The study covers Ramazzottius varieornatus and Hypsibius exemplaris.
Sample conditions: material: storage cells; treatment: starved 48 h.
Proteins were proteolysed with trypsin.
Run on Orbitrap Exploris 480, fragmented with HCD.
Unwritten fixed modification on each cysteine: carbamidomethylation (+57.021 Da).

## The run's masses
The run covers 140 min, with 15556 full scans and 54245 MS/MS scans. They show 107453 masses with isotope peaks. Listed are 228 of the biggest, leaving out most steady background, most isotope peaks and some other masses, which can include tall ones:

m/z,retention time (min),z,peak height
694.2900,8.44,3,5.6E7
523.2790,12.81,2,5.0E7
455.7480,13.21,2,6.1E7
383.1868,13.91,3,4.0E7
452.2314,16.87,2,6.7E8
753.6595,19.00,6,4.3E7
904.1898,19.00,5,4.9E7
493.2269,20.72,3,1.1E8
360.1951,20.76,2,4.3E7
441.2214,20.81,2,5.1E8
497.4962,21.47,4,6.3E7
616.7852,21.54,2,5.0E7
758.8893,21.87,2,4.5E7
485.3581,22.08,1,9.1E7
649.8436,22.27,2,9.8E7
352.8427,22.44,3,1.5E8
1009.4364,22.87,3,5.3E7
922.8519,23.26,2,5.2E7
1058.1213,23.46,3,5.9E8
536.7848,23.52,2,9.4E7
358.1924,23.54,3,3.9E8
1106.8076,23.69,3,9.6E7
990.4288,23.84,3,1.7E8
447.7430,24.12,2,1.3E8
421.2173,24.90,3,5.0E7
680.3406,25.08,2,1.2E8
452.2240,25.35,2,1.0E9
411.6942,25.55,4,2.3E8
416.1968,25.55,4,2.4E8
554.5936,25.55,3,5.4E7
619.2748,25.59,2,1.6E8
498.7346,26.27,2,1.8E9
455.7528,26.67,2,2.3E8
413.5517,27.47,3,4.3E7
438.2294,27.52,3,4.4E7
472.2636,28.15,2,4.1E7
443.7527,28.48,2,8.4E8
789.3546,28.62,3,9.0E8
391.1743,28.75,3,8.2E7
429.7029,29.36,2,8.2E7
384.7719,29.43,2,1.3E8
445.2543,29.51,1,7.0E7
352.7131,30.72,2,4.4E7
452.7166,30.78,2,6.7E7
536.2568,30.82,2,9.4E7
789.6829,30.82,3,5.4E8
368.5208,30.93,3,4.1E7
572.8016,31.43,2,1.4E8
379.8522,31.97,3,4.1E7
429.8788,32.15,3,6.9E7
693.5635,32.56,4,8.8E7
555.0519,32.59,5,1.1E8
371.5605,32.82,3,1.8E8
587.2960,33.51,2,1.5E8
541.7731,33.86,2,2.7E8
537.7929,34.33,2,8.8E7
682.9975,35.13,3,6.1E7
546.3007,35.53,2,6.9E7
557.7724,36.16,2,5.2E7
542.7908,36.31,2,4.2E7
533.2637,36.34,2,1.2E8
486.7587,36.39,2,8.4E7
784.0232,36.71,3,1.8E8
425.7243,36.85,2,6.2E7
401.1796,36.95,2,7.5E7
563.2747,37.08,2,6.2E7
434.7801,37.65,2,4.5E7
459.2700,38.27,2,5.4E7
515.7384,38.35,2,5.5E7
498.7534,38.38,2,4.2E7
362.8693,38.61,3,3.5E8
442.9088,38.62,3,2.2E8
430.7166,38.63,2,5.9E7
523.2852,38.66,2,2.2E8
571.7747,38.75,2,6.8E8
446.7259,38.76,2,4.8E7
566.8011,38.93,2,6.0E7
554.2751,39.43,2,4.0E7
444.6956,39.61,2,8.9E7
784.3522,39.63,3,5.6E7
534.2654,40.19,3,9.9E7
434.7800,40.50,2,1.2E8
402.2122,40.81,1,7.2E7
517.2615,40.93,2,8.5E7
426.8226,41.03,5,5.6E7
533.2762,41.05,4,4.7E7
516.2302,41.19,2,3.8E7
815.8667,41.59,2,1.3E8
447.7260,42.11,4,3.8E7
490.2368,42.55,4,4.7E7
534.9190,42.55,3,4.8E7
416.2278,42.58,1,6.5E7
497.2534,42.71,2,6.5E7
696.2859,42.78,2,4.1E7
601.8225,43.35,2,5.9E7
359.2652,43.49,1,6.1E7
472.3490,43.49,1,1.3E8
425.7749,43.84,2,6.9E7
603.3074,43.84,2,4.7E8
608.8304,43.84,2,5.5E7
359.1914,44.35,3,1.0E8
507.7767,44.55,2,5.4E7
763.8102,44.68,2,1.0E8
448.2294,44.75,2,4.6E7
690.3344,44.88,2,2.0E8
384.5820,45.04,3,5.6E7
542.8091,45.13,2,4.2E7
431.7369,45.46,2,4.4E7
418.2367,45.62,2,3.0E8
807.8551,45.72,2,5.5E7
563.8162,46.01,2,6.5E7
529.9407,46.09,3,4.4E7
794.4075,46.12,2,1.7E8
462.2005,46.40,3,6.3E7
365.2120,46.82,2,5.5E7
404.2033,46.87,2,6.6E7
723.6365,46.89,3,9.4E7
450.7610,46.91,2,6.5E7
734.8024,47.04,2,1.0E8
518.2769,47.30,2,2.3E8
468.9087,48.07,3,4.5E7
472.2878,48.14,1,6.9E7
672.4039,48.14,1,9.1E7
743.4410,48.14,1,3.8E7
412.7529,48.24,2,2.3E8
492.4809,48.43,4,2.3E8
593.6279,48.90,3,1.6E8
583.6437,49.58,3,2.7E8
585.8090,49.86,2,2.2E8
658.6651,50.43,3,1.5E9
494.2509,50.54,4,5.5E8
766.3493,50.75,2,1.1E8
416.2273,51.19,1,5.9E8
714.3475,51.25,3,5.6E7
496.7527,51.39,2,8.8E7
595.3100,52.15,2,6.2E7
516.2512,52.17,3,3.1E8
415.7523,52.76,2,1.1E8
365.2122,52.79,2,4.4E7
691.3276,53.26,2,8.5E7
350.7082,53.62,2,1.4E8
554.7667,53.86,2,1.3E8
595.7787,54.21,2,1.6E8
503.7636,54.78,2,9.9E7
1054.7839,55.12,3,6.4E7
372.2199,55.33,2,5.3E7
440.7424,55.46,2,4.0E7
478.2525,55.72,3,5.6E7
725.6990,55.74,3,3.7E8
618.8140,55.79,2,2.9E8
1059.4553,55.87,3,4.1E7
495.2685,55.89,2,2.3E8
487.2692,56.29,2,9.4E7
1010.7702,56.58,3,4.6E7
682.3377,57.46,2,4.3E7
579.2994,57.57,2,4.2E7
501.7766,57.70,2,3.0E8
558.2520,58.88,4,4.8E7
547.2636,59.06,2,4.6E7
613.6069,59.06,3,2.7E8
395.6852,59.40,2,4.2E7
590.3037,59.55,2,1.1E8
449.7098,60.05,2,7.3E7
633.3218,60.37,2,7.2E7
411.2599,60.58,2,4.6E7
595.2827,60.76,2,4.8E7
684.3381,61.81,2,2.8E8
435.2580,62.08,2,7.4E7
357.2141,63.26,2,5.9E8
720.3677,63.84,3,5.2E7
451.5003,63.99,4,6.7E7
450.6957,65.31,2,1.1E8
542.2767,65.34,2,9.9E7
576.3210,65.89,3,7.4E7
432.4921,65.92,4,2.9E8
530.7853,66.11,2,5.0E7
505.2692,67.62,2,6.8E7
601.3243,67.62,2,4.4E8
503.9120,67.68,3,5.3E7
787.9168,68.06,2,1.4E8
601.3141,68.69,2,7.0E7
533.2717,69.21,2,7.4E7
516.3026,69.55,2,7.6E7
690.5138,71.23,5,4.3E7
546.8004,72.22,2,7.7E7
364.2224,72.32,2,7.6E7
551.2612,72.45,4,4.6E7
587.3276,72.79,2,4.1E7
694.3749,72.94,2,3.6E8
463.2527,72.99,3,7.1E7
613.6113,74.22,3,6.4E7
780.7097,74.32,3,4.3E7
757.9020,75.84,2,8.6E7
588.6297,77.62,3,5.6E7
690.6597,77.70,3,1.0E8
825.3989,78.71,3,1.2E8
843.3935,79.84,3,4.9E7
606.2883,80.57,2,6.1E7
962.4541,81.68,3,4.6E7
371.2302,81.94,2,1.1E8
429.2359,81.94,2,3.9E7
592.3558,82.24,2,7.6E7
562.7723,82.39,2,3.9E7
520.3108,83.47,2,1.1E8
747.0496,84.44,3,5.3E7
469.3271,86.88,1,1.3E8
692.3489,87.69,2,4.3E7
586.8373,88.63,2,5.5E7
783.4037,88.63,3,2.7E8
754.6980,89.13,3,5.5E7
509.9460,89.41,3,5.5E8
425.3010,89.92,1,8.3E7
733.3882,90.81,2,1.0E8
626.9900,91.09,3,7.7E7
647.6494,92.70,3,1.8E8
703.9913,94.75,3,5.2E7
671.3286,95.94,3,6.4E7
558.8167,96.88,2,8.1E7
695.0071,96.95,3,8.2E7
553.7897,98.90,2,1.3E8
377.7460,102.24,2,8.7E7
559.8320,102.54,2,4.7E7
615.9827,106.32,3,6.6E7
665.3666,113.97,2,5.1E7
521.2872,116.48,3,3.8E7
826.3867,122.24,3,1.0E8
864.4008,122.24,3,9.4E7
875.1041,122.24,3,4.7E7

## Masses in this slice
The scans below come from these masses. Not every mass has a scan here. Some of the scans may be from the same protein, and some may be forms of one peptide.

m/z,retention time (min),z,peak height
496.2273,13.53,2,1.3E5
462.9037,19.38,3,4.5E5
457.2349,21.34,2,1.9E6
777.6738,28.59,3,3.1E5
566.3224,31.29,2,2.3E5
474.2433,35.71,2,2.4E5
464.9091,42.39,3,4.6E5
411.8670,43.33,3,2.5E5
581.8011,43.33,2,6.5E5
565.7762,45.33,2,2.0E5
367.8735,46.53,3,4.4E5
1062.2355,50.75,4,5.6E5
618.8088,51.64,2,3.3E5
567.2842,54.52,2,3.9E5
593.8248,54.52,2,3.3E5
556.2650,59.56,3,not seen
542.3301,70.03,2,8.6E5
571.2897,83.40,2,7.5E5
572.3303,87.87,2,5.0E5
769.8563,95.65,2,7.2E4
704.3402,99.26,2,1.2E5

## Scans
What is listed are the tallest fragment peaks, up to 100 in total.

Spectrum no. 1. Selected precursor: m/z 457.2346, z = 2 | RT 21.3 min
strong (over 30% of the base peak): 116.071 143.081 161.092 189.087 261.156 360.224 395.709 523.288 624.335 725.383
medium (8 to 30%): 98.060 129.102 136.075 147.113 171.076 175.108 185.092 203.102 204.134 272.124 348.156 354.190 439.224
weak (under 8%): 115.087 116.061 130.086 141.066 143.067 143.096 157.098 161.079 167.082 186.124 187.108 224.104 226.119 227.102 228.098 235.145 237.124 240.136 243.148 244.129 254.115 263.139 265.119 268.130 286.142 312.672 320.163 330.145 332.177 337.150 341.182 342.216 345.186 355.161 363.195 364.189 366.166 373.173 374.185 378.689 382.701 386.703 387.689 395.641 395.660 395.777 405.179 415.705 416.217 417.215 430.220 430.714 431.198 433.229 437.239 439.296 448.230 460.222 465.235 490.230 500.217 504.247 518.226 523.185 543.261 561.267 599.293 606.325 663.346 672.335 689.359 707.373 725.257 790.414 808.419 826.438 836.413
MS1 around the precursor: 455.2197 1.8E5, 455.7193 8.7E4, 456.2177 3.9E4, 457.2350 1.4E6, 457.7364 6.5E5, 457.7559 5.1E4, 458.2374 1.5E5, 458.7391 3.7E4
Fragment assignments: [(147.113, "y1 +K"), (204.134, "y2 +G"), (261.156, "y3 +G"), (360.224, "y4 +V"), (523.288, "y5 +Y"), (624.335, "y6 +T"), (312.672, "y6++"), (725.383, "y7 +T"), (363.195, "y7++"), (826.438, "y8 +T"), (189.087, "b2 +ST"), (129.102, "y1-H2O"), (130.086, "y1-NH3"), (186.124, "y2-H2O"), (187.108, "y2-NH3"), (243.148, "y3-H2O"), (244.129, "y3-NH3"), (342.216, "y4-H2O"), (606.325, "y6-H2O"), (707.373, "y7-H2O"), (354.190, "y7-H2O++"), (808.419, "y8-H2O"), (171.076, "b2-H2O"), (272.124, "b3-H2O"), (373.173, "b4-H2O"), (161.092, "a2"), (448.230, "parent-H2O++"), (157.098, "internal VG"), (175.108, "internal TT-CO"), (185.092, "internal TT-H2O"), (203.102, "internal TT"), (235.145, "internal YV-CO"), (237.124, "internal TY-CO"), (263.139, "internal YV"), (265.119, "internal TY"), (320.163, "internal YVG"), (348.156, "internal TTY-H2O"), (364.189, "internal TYV"), (366.166, "internal TTY"), (465.235, "internal TTYV"), (136.075, "Imm-Y")]
What it could be:
#1 STTTYVGGK | high, 99%
Source protein: EXPERA domain-containing protein (RvY_14437-1, A0A1D1VZR9)

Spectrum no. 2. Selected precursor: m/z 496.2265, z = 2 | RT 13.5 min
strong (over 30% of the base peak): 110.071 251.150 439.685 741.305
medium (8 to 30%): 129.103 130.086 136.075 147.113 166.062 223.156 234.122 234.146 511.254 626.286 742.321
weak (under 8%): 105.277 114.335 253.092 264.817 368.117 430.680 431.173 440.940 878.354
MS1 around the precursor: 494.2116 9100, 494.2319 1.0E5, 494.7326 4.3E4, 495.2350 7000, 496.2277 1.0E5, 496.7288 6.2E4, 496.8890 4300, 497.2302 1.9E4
Fragment assignments: [(147.113, "y1 +K"), (234.146, "y2 +S"), (511.254, "y4 +YN"), (626.286, "y5 +D"), (741.305, "y6 +D"), (878.354, "y7 +H"), (439.685, "y7++"), (251.150, "b2 +LH"), (129.103, "y1-H2O"), (130.086, "y1-NH3"), (430.680, "y7-H2O++"), (431.173, "y7-NH3++"), (223.156, "a2"), (253.092, "internal HD"), (368.117, "internal HDD"), (110.071, "Imm-H"), (136.075, "Imm-Y")]
What it could be:
#1 LHDDYNSK | high, 99%
Source protein: LTD domain-containing protein (RvY_07809-1, A0A1D1V654)

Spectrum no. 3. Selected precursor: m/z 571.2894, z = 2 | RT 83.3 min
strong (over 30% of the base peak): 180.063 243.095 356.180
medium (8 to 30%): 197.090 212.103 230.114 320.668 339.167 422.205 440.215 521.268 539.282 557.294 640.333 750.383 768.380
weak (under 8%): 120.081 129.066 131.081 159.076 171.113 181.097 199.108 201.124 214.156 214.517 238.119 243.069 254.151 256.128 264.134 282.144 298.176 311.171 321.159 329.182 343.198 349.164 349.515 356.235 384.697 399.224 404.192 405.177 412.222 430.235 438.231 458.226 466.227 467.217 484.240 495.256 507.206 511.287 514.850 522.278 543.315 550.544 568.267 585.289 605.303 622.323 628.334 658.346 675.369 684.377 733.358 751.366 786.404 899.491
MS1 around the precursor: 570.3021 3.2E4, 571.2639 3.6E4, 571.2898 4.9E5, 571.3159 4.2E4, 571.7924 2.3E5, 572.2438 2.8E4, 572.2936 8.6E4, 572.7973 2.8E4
Fragment assignments: none made
What it could be: not identified

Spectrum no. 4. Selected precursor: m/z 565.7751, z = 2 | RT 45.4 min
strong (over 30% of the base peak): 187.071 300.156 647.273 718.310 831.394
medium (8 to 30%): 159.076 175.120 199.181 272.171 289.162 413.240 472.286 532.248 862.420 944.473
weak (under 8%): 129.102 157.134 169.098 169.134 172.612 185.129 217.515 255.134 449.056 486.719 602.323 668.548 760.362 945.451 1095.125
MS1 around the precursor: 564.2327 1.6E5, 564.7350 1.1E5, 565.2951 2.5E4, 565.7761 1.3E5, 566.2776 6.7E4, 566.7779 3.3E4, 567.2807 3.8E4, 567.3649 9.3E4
Fragment assignments: [(175.120, "y1 +R"), (289.162, "y2 +N"), (532.248, "y4 +QD"), (647.273, "y5 +D"), (718.310, "y6 +A"), (831.394, "y7 +L"), (944.473, "y8 +L"), (187.071, "b2 +DA"), (300.156, "b3 +L"), (413.240, "b4 +L"), (159.076, "a2"), (157.134, "internal AL-CO"), (185.129, "internal AL")]
What it could be:
#1 DALLADQDNR | high, 99%
Source protein: LTD domain-containing protein (RvY_07809-1, A0A1D1V654)

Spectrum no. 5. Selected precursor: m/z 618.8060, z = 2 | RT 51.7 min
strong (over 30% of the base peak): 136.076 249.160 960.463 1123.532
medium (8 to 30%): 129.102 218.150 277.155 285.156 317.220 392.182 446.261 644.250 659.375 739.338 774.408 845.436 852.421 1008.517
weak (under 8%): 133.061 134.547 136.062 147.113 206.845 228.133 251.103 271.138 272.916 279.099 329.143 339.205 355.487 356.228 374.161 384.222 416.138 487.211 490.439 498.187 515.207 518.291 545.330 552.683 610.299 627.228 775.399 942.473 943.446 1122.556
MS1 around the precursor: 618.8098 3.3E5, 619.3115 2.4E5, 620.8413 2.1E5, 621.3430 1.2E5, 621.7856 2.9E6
Fragment assignments: [(147.113, "y1 +K"), (218.150, "y2 +A"), (317.220, "y3 +V"), (446.261, "y4 +E"), (545.330, "y5 +V"), (659.375, "y6 +N"), (774.408, "y7 +D"), (845.436, "y8 +A"), (960.463, "y9 +D"), (1123.532, "y10 +Y"), (277.155, "b2 +LY"), (392.182, "b3 +D"), (129.102, "y1-H2O"), (943.446, "y9-NH3"), (249.160, "a2"), (610.299, "parent-NH3++"), (251.103, "internal YD-CO"), (279.099, "internal YD"), (136.076, "Imm-Y")]
What it could be:
#1 LYDADNVEVAK | fairly high, 90%
Source protein: LTD domain-containing protein (RvY_07809-1, A0A1D1V654)

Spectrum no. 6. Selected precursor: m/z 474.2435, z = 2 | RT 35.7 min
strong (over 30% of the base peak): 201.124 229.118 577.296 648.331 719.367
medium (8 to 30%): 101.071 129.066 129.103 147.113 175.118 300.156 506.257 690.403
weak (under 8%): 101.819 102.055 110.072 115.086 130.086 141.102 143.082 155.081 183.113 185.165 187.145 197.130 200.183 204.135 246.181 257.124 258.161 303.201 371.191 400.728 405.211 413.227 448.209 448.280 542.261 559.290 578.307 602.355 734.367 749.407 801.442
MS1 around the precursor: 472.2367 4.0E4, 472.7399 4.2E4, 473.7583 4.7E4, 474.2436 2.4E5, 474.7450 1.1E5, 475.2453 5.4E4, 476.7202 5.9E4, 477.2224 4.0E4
Fragment assignments: [(175.118, "y1 +R"), (405.211, "y3 +TE"), (506.257, "y4 +T"), (577.296, "y5 +A"), (648.331, "y6 +A"), (719.367, "y7 +A"), (229.118, "b2 +DL"), (300.156, "b3 +A"), (371.191, "b4 +A"), (559.290, "y5-H2O"), (201.124, "a2"), (115.086, "internal AA-CO"), (143.082, "internal AA"), (102.055, "Imm-E")]
What it could be:
#1 DLAAATTER | high, 99%
Source protein: LTD domain-containing protein (RvY_07809-1, A0A1D1V654)

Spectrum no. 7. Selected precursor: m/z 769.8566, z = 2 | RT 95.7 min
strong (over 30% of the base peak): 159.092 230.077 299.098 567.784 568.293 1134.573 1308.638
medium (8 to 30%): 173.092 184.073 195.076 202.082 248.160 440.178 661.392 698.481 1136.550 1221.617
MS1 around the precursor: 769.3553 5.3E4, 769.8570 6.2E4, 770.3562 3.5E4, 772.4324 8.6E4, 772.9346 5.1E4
Fragment assignments: [(248.160, "y2 +TK"), (1134.573, "y10"), (567.784, "y10++"), (1221.617, "y11 +S"), (1308.638, "y12 +S"), (230.077, "b2 +ND"), (299.098, "b3-H2O"), (202.082, "a2")]
What it could be:
#1 NDSSPDDFIEGLTK at M+1 | fairly high, 90%
Source protein: ENTH domain-containing protein (RvY_04663-1, A0A1D1USF0)

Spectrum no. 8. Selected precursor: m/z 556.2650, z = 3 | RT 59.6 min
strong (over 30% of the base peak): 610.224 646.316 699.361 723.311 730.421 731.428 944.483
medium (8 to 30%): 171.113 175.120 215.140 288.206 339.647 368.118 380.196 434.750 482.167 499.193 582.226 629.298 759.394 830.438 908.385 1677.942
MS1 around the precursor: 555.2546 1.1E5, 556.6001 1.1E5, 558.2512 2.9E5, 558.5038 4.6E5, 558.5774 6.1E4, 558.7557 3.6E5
Fragment assignments: [(175.120, "y1 +R"), (288.206, "y2 +I"), (646.316, "y5 +NDE"), (759.394, "y6 +L"), (830.438, "y7 +A"), (944.483, "y8 +N"), (368.118, "b3 +DHD"), (482.167, "b4 +N"), (610.224, "b5 +Q"), (723.311, "b6 +I"), (908.385, "b8 +NA"), (629.298, "y5-NH3"), (582.226, "a5")]
What it could be:
#1 DHDNQINALNDEIR | high, 99%
Source protein: LTD domain-containing protein (RvY_07809-1, A0A1D1V654)

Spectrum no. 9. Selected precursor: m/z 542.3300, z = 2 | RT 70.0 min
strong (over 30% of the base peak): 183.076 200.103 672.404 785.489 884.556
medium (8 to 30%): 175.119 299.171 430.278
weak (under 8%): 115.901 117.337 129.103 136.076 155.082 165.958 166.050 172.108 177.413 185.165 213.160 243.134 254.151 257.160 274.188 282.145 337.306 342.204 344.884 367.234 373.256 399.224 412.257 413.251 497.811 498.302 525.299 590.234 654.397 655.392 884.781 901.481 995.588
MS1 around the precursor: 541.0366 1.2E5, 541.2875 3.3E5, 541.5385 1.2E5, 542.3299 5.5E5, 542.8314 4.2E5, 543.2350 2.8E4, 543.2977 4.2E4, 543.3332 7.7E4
Fragment assignments: [(175.119, "y1 +R"), (274.188, "y2 +V"), (373.256, "y3 +V"), (430.278, "y4 +G"), (672.404, "y6 +EL"), (785.489, "y7 +I"), (884.556, "y8 +V"), (200.103, "b2 +AQ"), (299.171, "b3 +V"), (412.257, "b4 +I"), (257.160, "y2-NH3"), (413.251, "y4-NH3"), (654.397, "y6-H2O"), (995.588, "y9-NH3"), (497.811, "y9-H2O++"), (498.302, "y9-NH3++"), (183.076, "b2-NH3"), (282.145, "b3-NH3"), (172.108, "a2"), (185.165, "internal VI-CO"), (213.160, "internal VI"), (243.134, "internal IE"), (342.204, "internal VIE"), (399.224, "internal ELGV")]
What it could be:
#1 AQVIELGVVR | high, 99%
Source protein: Putative auto-transporter adhesin head GIN domain-containing protein (RvY_14593-1, A0A1D1VRY5)

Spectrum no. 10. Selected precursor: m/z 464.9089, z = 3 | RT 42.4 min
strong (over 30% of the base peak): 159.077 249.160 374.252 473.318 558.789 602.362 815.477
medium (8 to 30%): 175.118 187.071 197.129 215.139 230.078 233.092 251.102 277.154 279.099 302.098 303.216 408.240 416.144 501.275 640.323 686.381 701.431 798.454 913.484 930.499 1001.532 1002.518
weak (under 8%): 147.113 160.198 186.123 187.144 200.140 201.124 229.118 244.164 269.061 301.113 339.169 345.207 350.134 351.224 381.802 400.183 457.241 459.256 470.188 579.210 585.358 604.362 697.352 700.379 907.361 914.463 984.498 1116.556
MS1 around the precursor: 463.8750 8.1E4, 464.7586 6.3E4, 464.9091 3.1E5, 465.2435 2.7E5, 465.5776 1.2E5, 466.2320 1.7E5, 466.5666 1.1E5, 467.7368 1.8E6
Compared with scan 5, the neutral mass is about 156.11 Da heavier. The peaks in common include that scan's b2. Shifted by that mass: scan 5's y1 to 303.216 (y2 here), y2 to 374.252 (y3 here), y3 to 473.318 (y4 here), y4 to 602.362 (y5 here), y5 to 701.431 (y6 here).
Fragment assignments: [(175.118, "y1 +R"), (303.216, "y2 +K"), (374.252, "y3 +A"), (473.318, "y4 +V"), (602.362, "y5 +E"), (701.431, "y6 +V"), (351.224, "y6++"), (815.477, "y7 +N"), (408.240, "y7++"), (930.499, "y8 +D"), (1001.532, "y9 +A"), (501.275, "y9++"), (1116.556, "y10 +D"), (558.789, "y10++"), (640.323, "y11++ +Y"), (277.154, "b2 +LY"), (798.454, "y7-NH3"), (913.484, "y8-NH3"), (457.241, "y8-NH3++"), (984.498, "y9-NH3"), (249.160, "a2"), (159.077, "internal DA-CO"), (187.071, "internal DA"), (200.140, "internal AK"), (201.124, "internal VE-CO"), (229.118, "internal VE"), (230.078, "internal DN"), (251.102, "internal YD-CO"), (279.099, "internal YD"), (301.113, "internal ADN"), (302.098, "internal DAD"), (350.134, "internal YDA"), (400.183, "internal ADNV"), (416.144, "internal DADN")]
What it could be:
#1 LYDADNVEVAKR | high, 99%
Source protein: LTD domain-containing protein (RvY_07809-1, A0A1D1V654)

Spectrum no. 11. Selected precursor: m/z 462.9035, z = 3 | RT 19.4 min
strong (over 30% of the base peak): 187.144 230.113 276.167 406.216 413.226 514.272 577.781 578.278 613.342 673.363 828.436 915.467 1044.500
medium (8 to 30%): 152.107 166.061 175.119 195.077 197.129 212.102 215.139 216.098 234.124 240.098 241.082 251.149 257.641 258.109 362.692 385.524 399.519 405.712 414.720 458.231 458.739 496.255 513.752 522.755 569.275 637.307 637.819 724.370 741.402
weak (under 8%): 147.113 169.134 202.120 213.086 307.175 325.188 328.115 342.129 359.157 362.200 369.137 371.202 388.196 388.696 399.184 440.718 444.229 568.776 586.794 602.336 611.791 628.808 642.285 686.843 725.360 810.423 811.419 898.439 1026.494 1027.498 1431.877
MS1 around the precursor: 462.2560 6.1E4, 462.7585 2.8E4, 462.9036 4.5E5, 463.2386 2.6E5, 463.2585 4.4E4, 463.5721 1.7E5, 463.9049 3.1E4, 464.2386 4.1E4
Fragment assignments: [(175.119, "y1 +R"), (276.167, "y2 +T"), (413.226, "y3 +H"), (514.272, "y4 +T"), (257.641, "y4++"), (613.342, "y5 +V"), (307.175, "y5++"), (741.402, "y6 +Q"), (371.202, "y6++"), (828.436, "y7 +S"), (414.720, "y7++"), (915.467, "y8 +S"), (458.231, "y8++"), (1044.500, "y9 +E"), (522.755, "y9++"), (586.794, "y10++ +Q"), (637.307, "y11++ +T"), (215.139, "b2 +LT"), (496.255, "y4-H2O"), (724.370, "y6-NH3"), (362.200, "y6-H2O++"), (362.692, "y6-NH3++"), (810.423, "y7-H2O"), (811.419, "y7-NH3"), (405.712, "y7-H2O++"), (898.439, "y8-NH3"), (1026.494, "y9-H2O"), (1027.498, "y9-NH3"), (513.752, "y9-H2O++"), (577.781, "y10-H2O++"), (578.278, "y10-NH3++"), (628.808, "y11-NH3++"), (197.129, "b2-H2O"), (325.188, "b3-H2O"), (187.144, "a2"), (202.120, "internal TQ-CO"), (212.102, "internal TQ-H2O"), (216.098, "internal SQ"), (230.113, "internal TQ"), (240.098, "internal QE-H2O"), (258.109, "internal QE"), (359.157, "internal TQE")]
What it could be:
#1 LTQESSQVTHTR | high, 99%
Source protein: LTD domain-containing protein (RvY_07809-1, A0A1D1V654)

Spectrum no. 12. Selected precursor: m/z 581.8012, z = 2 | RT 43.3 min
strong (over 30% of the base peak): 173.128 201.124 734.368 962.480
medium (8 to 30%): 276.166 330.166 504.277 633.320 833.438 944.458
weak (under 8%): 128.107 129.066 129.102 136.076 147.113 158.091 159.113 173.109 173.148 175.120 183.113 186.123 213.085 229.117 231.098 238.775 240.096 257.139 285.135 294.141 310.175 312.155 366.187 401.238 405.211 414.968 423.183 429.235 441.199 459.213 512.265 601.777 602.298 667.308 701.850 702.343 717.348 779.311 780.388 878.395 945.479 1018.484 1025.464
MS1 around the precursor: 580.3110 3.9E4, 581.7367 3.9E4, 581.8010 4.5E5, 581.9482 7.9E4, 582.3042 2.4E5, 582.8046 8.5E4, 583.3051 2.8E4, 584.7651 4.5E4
Fragment assignments: [(175.120, "y1 +R"), (276.166, "y2 +T"), (405.211, "y3 +E"), (504.277, "y4 +V"), (633.320, "y5 +E"), (734.368, "y6 +T"), (833.438, "y7 +V"), (962.480, "y8 +E"), (201.124, "b2 +TV"), (330.166, "b3 +E"), (429.235, "b4 +V"), (158.091, "y1-NH3"), (717.348, "y6-NH3"), (183.113, "b2-H2O"), (312.155, "b3-H2O"), (173.128, "a2"), (401.238, "a4"), (229.117, "internal VE"), (231.098, "internal TE")]
What it could be:
#1 TVEVTEVETR | high, 99%
Source protein: LTD domain-containing protein (RvY_07809-1, A0A1D1V654)

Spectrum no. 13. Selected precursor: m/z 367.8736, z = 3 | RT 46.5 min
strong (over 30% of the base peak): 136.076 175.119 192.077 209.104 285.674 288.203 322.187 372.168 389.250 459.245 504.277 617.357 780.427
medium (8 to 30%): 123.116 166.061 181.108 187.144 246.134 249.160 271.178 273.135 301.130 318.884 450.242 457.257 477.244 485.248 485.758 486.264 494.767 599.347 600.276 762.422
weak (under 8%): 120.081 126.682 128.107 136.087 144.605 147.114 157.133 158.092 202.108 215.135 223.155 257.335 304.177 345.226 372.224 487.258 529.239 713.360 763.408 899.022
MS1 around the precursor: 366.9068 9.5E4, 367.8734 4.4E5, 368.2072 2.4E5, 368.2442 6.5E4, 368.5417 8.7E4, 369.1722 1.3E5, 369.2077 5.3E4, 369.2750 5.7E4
Fragment assignments: [(175.119, "y1 +R"), (288.203, "y2 +I"), (144.605, "y2++"), (389.250, "y3 +T"), (504.277, "y4 +D"), (617.357, "y5 +I"), (780.427, "y6 +Y"), (459.245, "y7++ +H"), (494.767, "y8++ +A"), (322.187, "b3 +LAH"), (485.248, "b4 +Y"), (713.360, "b6 +ID"), (158.092, "y1-NH3"), (271.178, "y2-NH3"), (372.224, "y3-NH3"), (486.264, "y4-H2O"), (599.347, "y5-H2O"), (450.242, "y7-H2O++"), (485.758, "y8-H2O++"), (304.177, "b3-H2O"), (157.133, "a2"), (457.257, "a4"), (181.108, "internal AH-CO"), (209.104, "internal AH"), (273.135, "internal HY-CO"), (301.130, "internal HY"), (372.168, "internal AHY"), (529.239, "internal HYID"), (136.076, "Imm-Y")]
What it could be:
#1 LAHYIDTIR | high, 99%
Source protein: LTD domain-containing protein (RvY_07809-1, A0A1D1V654)

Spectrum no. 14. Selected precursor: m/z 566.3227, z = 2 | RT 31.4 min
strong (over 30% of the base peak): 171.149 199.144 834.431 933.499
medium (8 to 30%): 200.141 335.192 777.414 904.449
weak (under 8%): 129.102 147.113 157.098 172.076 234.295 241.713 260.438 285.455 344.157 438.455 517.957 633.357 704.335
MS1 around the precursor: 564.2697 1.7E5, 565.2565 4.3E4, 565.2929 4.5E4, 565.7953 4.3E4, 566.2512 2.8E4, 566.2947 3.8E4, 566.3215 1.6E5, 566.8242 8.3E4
Fragment assignments: [(147.113, "y1 +K"), (335.192, "y3 +TS"), (633.357, "y6 +AQV"), (777.414, "y8 +GS"), (834.431, "y9 +G"), (933.499, "y10 +V"), (199.144, "b2 +VV"), (129.102, "y1-H2O"), (171.149, "a2"), (157.098, "internal VG"), (344.157, "internal GSAQ")]
What it could be:
#1 VVVGGSAQVTSK | high, 99%
Source protein: Putative auto-transporter adhesin head GIN domain-containing protein (RvY_14593-1, A0A1D1VRY5)

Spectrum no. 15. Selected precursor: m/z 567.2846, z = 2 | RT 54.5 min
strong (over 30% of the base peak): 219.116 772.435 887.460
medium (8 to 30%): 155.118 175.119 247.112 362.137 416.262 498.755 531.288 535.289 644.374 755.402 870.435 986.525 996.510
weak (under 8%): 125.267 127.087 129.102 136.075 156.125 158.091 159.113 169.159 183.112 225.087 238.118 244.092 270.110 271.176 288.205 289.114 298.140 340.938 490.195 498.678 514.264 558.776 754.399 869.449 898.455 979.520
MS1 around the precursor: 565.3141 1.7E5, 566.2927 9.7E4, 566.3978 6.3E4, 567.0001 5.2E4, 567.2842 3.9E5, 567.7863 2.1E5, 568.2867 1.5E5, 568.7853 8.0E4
Fragment assignments: [(175.119, "y1 +R"), (288.205, "y2 +L"), (416.262, "y3 +Q"), (531.288, "y4 +D"), (644.374, "y5 +L"), (772.435, "y6 +Q"), (887.460, "y7 +D"), (986.525, "y8 +V"), (247.112, "b2 +M(ox)V"), (362.137, "b3 +D"), (490.195, "b4 +Q"), (158.091, "y1-NH3"), (271.176, "y2-NH3"), (514.264, "y4-NH3"), (755.402, "y6-NH3"), (869.449, "y7-H2O"), (870.435, "y7-NH3"), (183.112, "b2-CH4SO"), (298.140, "b3-CH4SO"), (219.116, "a2"), (535.289, "parent-CH4SO++"), (558.776, "parent-NH3++"), (244.092, "internal DQ")]
What it could be:
#1 M(ox)VDQLDQLR | high, 99%
Source protein: LTD domain-containing protein (RvY_07809-1, A0A1D1V654)

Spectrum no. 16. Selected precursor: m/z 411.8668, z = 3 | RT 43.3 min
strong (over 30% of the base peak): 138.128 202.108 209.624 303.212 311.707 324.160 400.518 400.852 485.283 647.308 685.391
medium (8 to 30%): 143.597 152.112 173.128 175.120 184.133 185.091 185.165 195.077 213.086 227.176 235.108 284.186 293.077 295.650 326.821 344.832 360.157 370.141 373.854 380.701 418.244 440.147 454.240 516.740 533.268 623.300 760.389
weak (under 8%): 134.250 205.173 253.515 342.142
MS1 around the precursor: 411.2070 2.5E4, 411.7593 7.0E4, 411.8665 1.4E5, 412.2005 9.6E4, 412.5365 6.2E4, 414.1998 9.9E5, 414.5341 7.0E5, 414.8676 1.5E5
Fragment assignments: [(175.120, "y1 +R"), (303.212, "y2 +K"), (152.112, "y2++"), (418.244, "y3 +D"), (209.624, "y3++"), (533.268, "y4 +D"), (295.650, "y5++ +G"), (647.308, "y6 +G"), (324.160, "y6++"), (760.389, "y7 +L"), (380.701, "y7++"), (454.240, "y8++ +F"), (373.854, "y10+++ +PD"), (143.597, "y2-NH3++"), (195.077, "b2-NH3"), (360.157, "internal PDF")]
What it could be:
#1 NPDFLGGDDKR | high, 99%
Source protein: NAC-A/B domain-containing protein (RvY_14208-1, A0A1D1VUE2)

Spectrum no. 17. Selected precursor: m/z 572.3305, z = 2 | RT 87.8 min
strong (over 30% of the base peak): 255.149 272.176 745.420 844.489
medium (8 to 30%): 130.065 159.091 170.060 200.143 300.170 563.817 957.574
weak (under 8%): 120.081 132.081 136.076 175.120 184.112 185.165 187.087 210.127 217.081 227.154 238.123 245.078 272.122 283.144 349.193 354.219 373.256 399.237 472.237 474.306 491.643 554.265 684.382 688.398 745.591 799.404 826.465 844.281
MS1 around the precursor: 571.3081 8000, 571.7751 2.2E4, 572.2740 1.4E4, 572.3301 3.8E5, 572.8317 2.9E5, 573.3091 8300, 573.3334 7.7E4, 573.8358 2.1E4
Fragment assignments: [(175.120, "y1 +R"), (373.256, "y3 +VV"), (474.306, "y4 +T"), (688.398, "y6 +DV"), (745.420, "y7 +G"), (844.489, "y8 +V"), (957.574, "y9 +L"), (300.170, "b2 +WL"), (399.237, "b3 +V"), (272.176, "a2"), (563.817, "parent-NH3++"), (272.122, "internal VGD"), (159.091, "Imm-W")]
What it could be:
#1 WLVGDVTVVR | high, 99%
Source protein: LTD domain-containing protein (RvY_07809-1, A0A1D1V654)

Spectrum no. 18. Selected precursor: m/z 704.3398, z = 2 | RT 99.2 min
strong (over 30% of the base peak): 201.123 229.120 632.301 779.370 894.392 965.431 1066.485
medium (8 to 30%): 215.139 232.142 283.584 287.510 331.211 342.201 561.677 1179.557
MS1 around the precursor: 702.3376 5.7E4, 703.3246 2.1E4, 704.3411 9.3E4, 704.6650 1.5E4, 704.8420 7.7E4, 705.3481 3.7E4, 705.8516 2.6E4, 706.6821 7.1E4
Fragment assignments: [(232.142, "y2 +GR"), (331.211, "y3 +V"), (632.301, "y6 +GED"), (779.370, "y7 +F"), (894.392, "y8 +D"), (965.431, "y9 +A"), (1066.485, "y10 +T"), (1179.557, "y11 +L"), (229.120, "b2 +DL"), (342.201, "b3 +L"), (201.123, "a2"), (215.139, "internal LT")]
What it could be:
#1 DLLTADFGEDVGR | high, 99%
Source protein: ENTH domain-containing protein (RvY_04663-1, A0A1D1USF0)

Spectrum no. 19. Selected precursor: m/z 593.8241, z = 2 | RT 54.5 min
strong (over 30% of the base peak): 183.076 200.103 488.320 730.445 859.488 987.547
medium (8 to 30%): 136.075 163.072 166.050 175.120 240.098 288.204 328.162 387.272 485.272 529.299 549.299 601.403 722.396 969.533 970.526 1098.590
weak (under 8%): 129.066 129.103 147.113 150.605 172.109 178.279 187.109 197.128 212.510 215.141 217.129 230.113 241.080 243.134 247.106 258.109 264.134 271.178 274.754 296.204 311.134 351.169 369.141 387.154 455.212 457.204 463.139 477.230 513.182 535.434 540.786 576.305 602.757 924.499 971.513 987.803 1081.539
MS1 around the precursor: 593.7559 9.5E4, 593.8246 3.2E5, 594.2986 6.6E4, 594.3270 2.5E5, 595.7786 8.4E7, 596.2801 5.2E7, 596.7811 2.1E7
Fragment assignments: [(175.120, "y1 +R"), (288.204, "y2 +L"), (387.272, "y3 +V"), (488.320, "y4 +T"), (601.403, "y5 +I"), (730.445, "y6 +E"), (859.488, "y7 +E"), (987.547, "y8 +Q"), (200.103, "b2 +AQ"), (328.162, "b3 +Q"), (457.204, "b4 +E"), (271.178, "y2-NH3"), (969.533, "y8-H2O"), (970.526, "y8-NH3"), (485.272, "y8-H2O++"), (549.299, "y9-H2O++"), (183.076, "b2-NH3"), (311.134, "b3-NH3"), (172.109, "a2"), (197.128, "internal IT-H2O"), (215.141, "internal IT"), (230.113, "internal QE-CO"), (240.098, "internal QE-H2O"), (243.134, "internal EI"), (258.109, "internal QE")]
What it could be:
#1 AQQEEITVLR | high, 99%
Source protein: LTD domain-containing protein (RvY_07809-1, A0A1D1V654)

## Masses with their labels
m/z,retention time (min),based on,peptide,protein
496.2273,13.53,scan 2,LHDDYNSK,LTD domain-containing protein (A0A1D1V654)
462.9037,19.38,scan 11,LTQESSQVTHTR,LTD domain-containing protein (A0A1D1V654)
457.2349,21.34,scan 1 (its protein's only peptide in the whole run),STTTYVGGK,EXPERA domain-containing protein (A0A1D1VZR9) (rests on one peptide)
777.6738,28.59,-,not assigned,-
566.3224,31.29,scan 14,VVVGGSAQVTSK,Putative auto-transporter adhesin head GIN domain-containing protein (A0A1D1VRY5)
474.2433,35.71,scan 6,DLAAATTER,LTD domain-containing protein (A0A1D1V654)
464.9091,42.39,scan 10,LYDADNVEVAKR,LTD domain-containing protein (A0A1D1V654)
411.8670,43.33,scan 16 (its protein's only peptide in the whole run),NPDFLGGDDKR,NAC-A/B domain-containing protein (A0A1D1VUE2) (rests on one peptide)
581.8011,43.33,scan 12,TVEVTEVETR,LTD domain-containing protein (A0A1D1V654)
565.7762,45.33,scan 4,DALLADQDNR,LTD domain-containing protein (A0A1D1V654)
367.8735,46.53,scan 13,LAHYIDTIR,LTD domain-containing protein (A0A1D1V654)
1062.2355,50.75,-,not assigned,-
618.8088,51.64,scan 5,LYDADNVEVAK,LTD domain-containing protein (A0A1D1V654)
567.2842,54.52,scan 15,M(ox)VDQLDQLR,LTD domain-containing protein (A0A1D1V654)
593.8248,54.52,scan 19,AQQEEITVLR,LTD domain-containing protein (A0A1D1V654)
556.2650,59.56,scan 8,DHDNQINALNDEIR,LTD domain-containing protein (A0A1D1V654)
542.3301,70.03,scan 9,AQVIELGVVR,Putative auto-transporter adhesin head GIN domain-containing protein (A0A1D1VRY5)
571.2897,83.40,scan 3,not assigned,-
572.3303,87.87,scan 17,WLVGDVTVVR,LTD domain-containing protein (A0A1D1V654)
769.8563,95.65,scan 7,NDSSPDDFIEGLTK at M+1,ENTH domain-containing protein (A0A1D1USF0)
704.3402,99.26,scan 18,DLLTADFGEDVGR,ENTH domain-containing protein (A0A1D1USF0)

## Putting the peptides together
- Scans 2, 4, 5, 6, 8, 10, 11, 12, 13, 15, 17 and 19: 12 peptides of LTD domain-containing protein (RvY_07809-1, A0A1D1V654). These scans cover residues 83-101, 139-157, 194-207, 260-286, 446-457 and 548-569 of its 652 residues.
- Scans 7 and 18: 2 peptides of ENTH domain-containing protein (RvY_04663-1, A0A1D1USF0). These scans cover residues 275-287 and 323-336 of its 620 residues.
- Scans 9 and 14: 2 peptides of Putative auto-transporter adhesin head GIN domain-containing protein (RvY_14593-1, A0A1D1VRY5). These scans cover residues 125-136 and 221-230 of its 250 residues.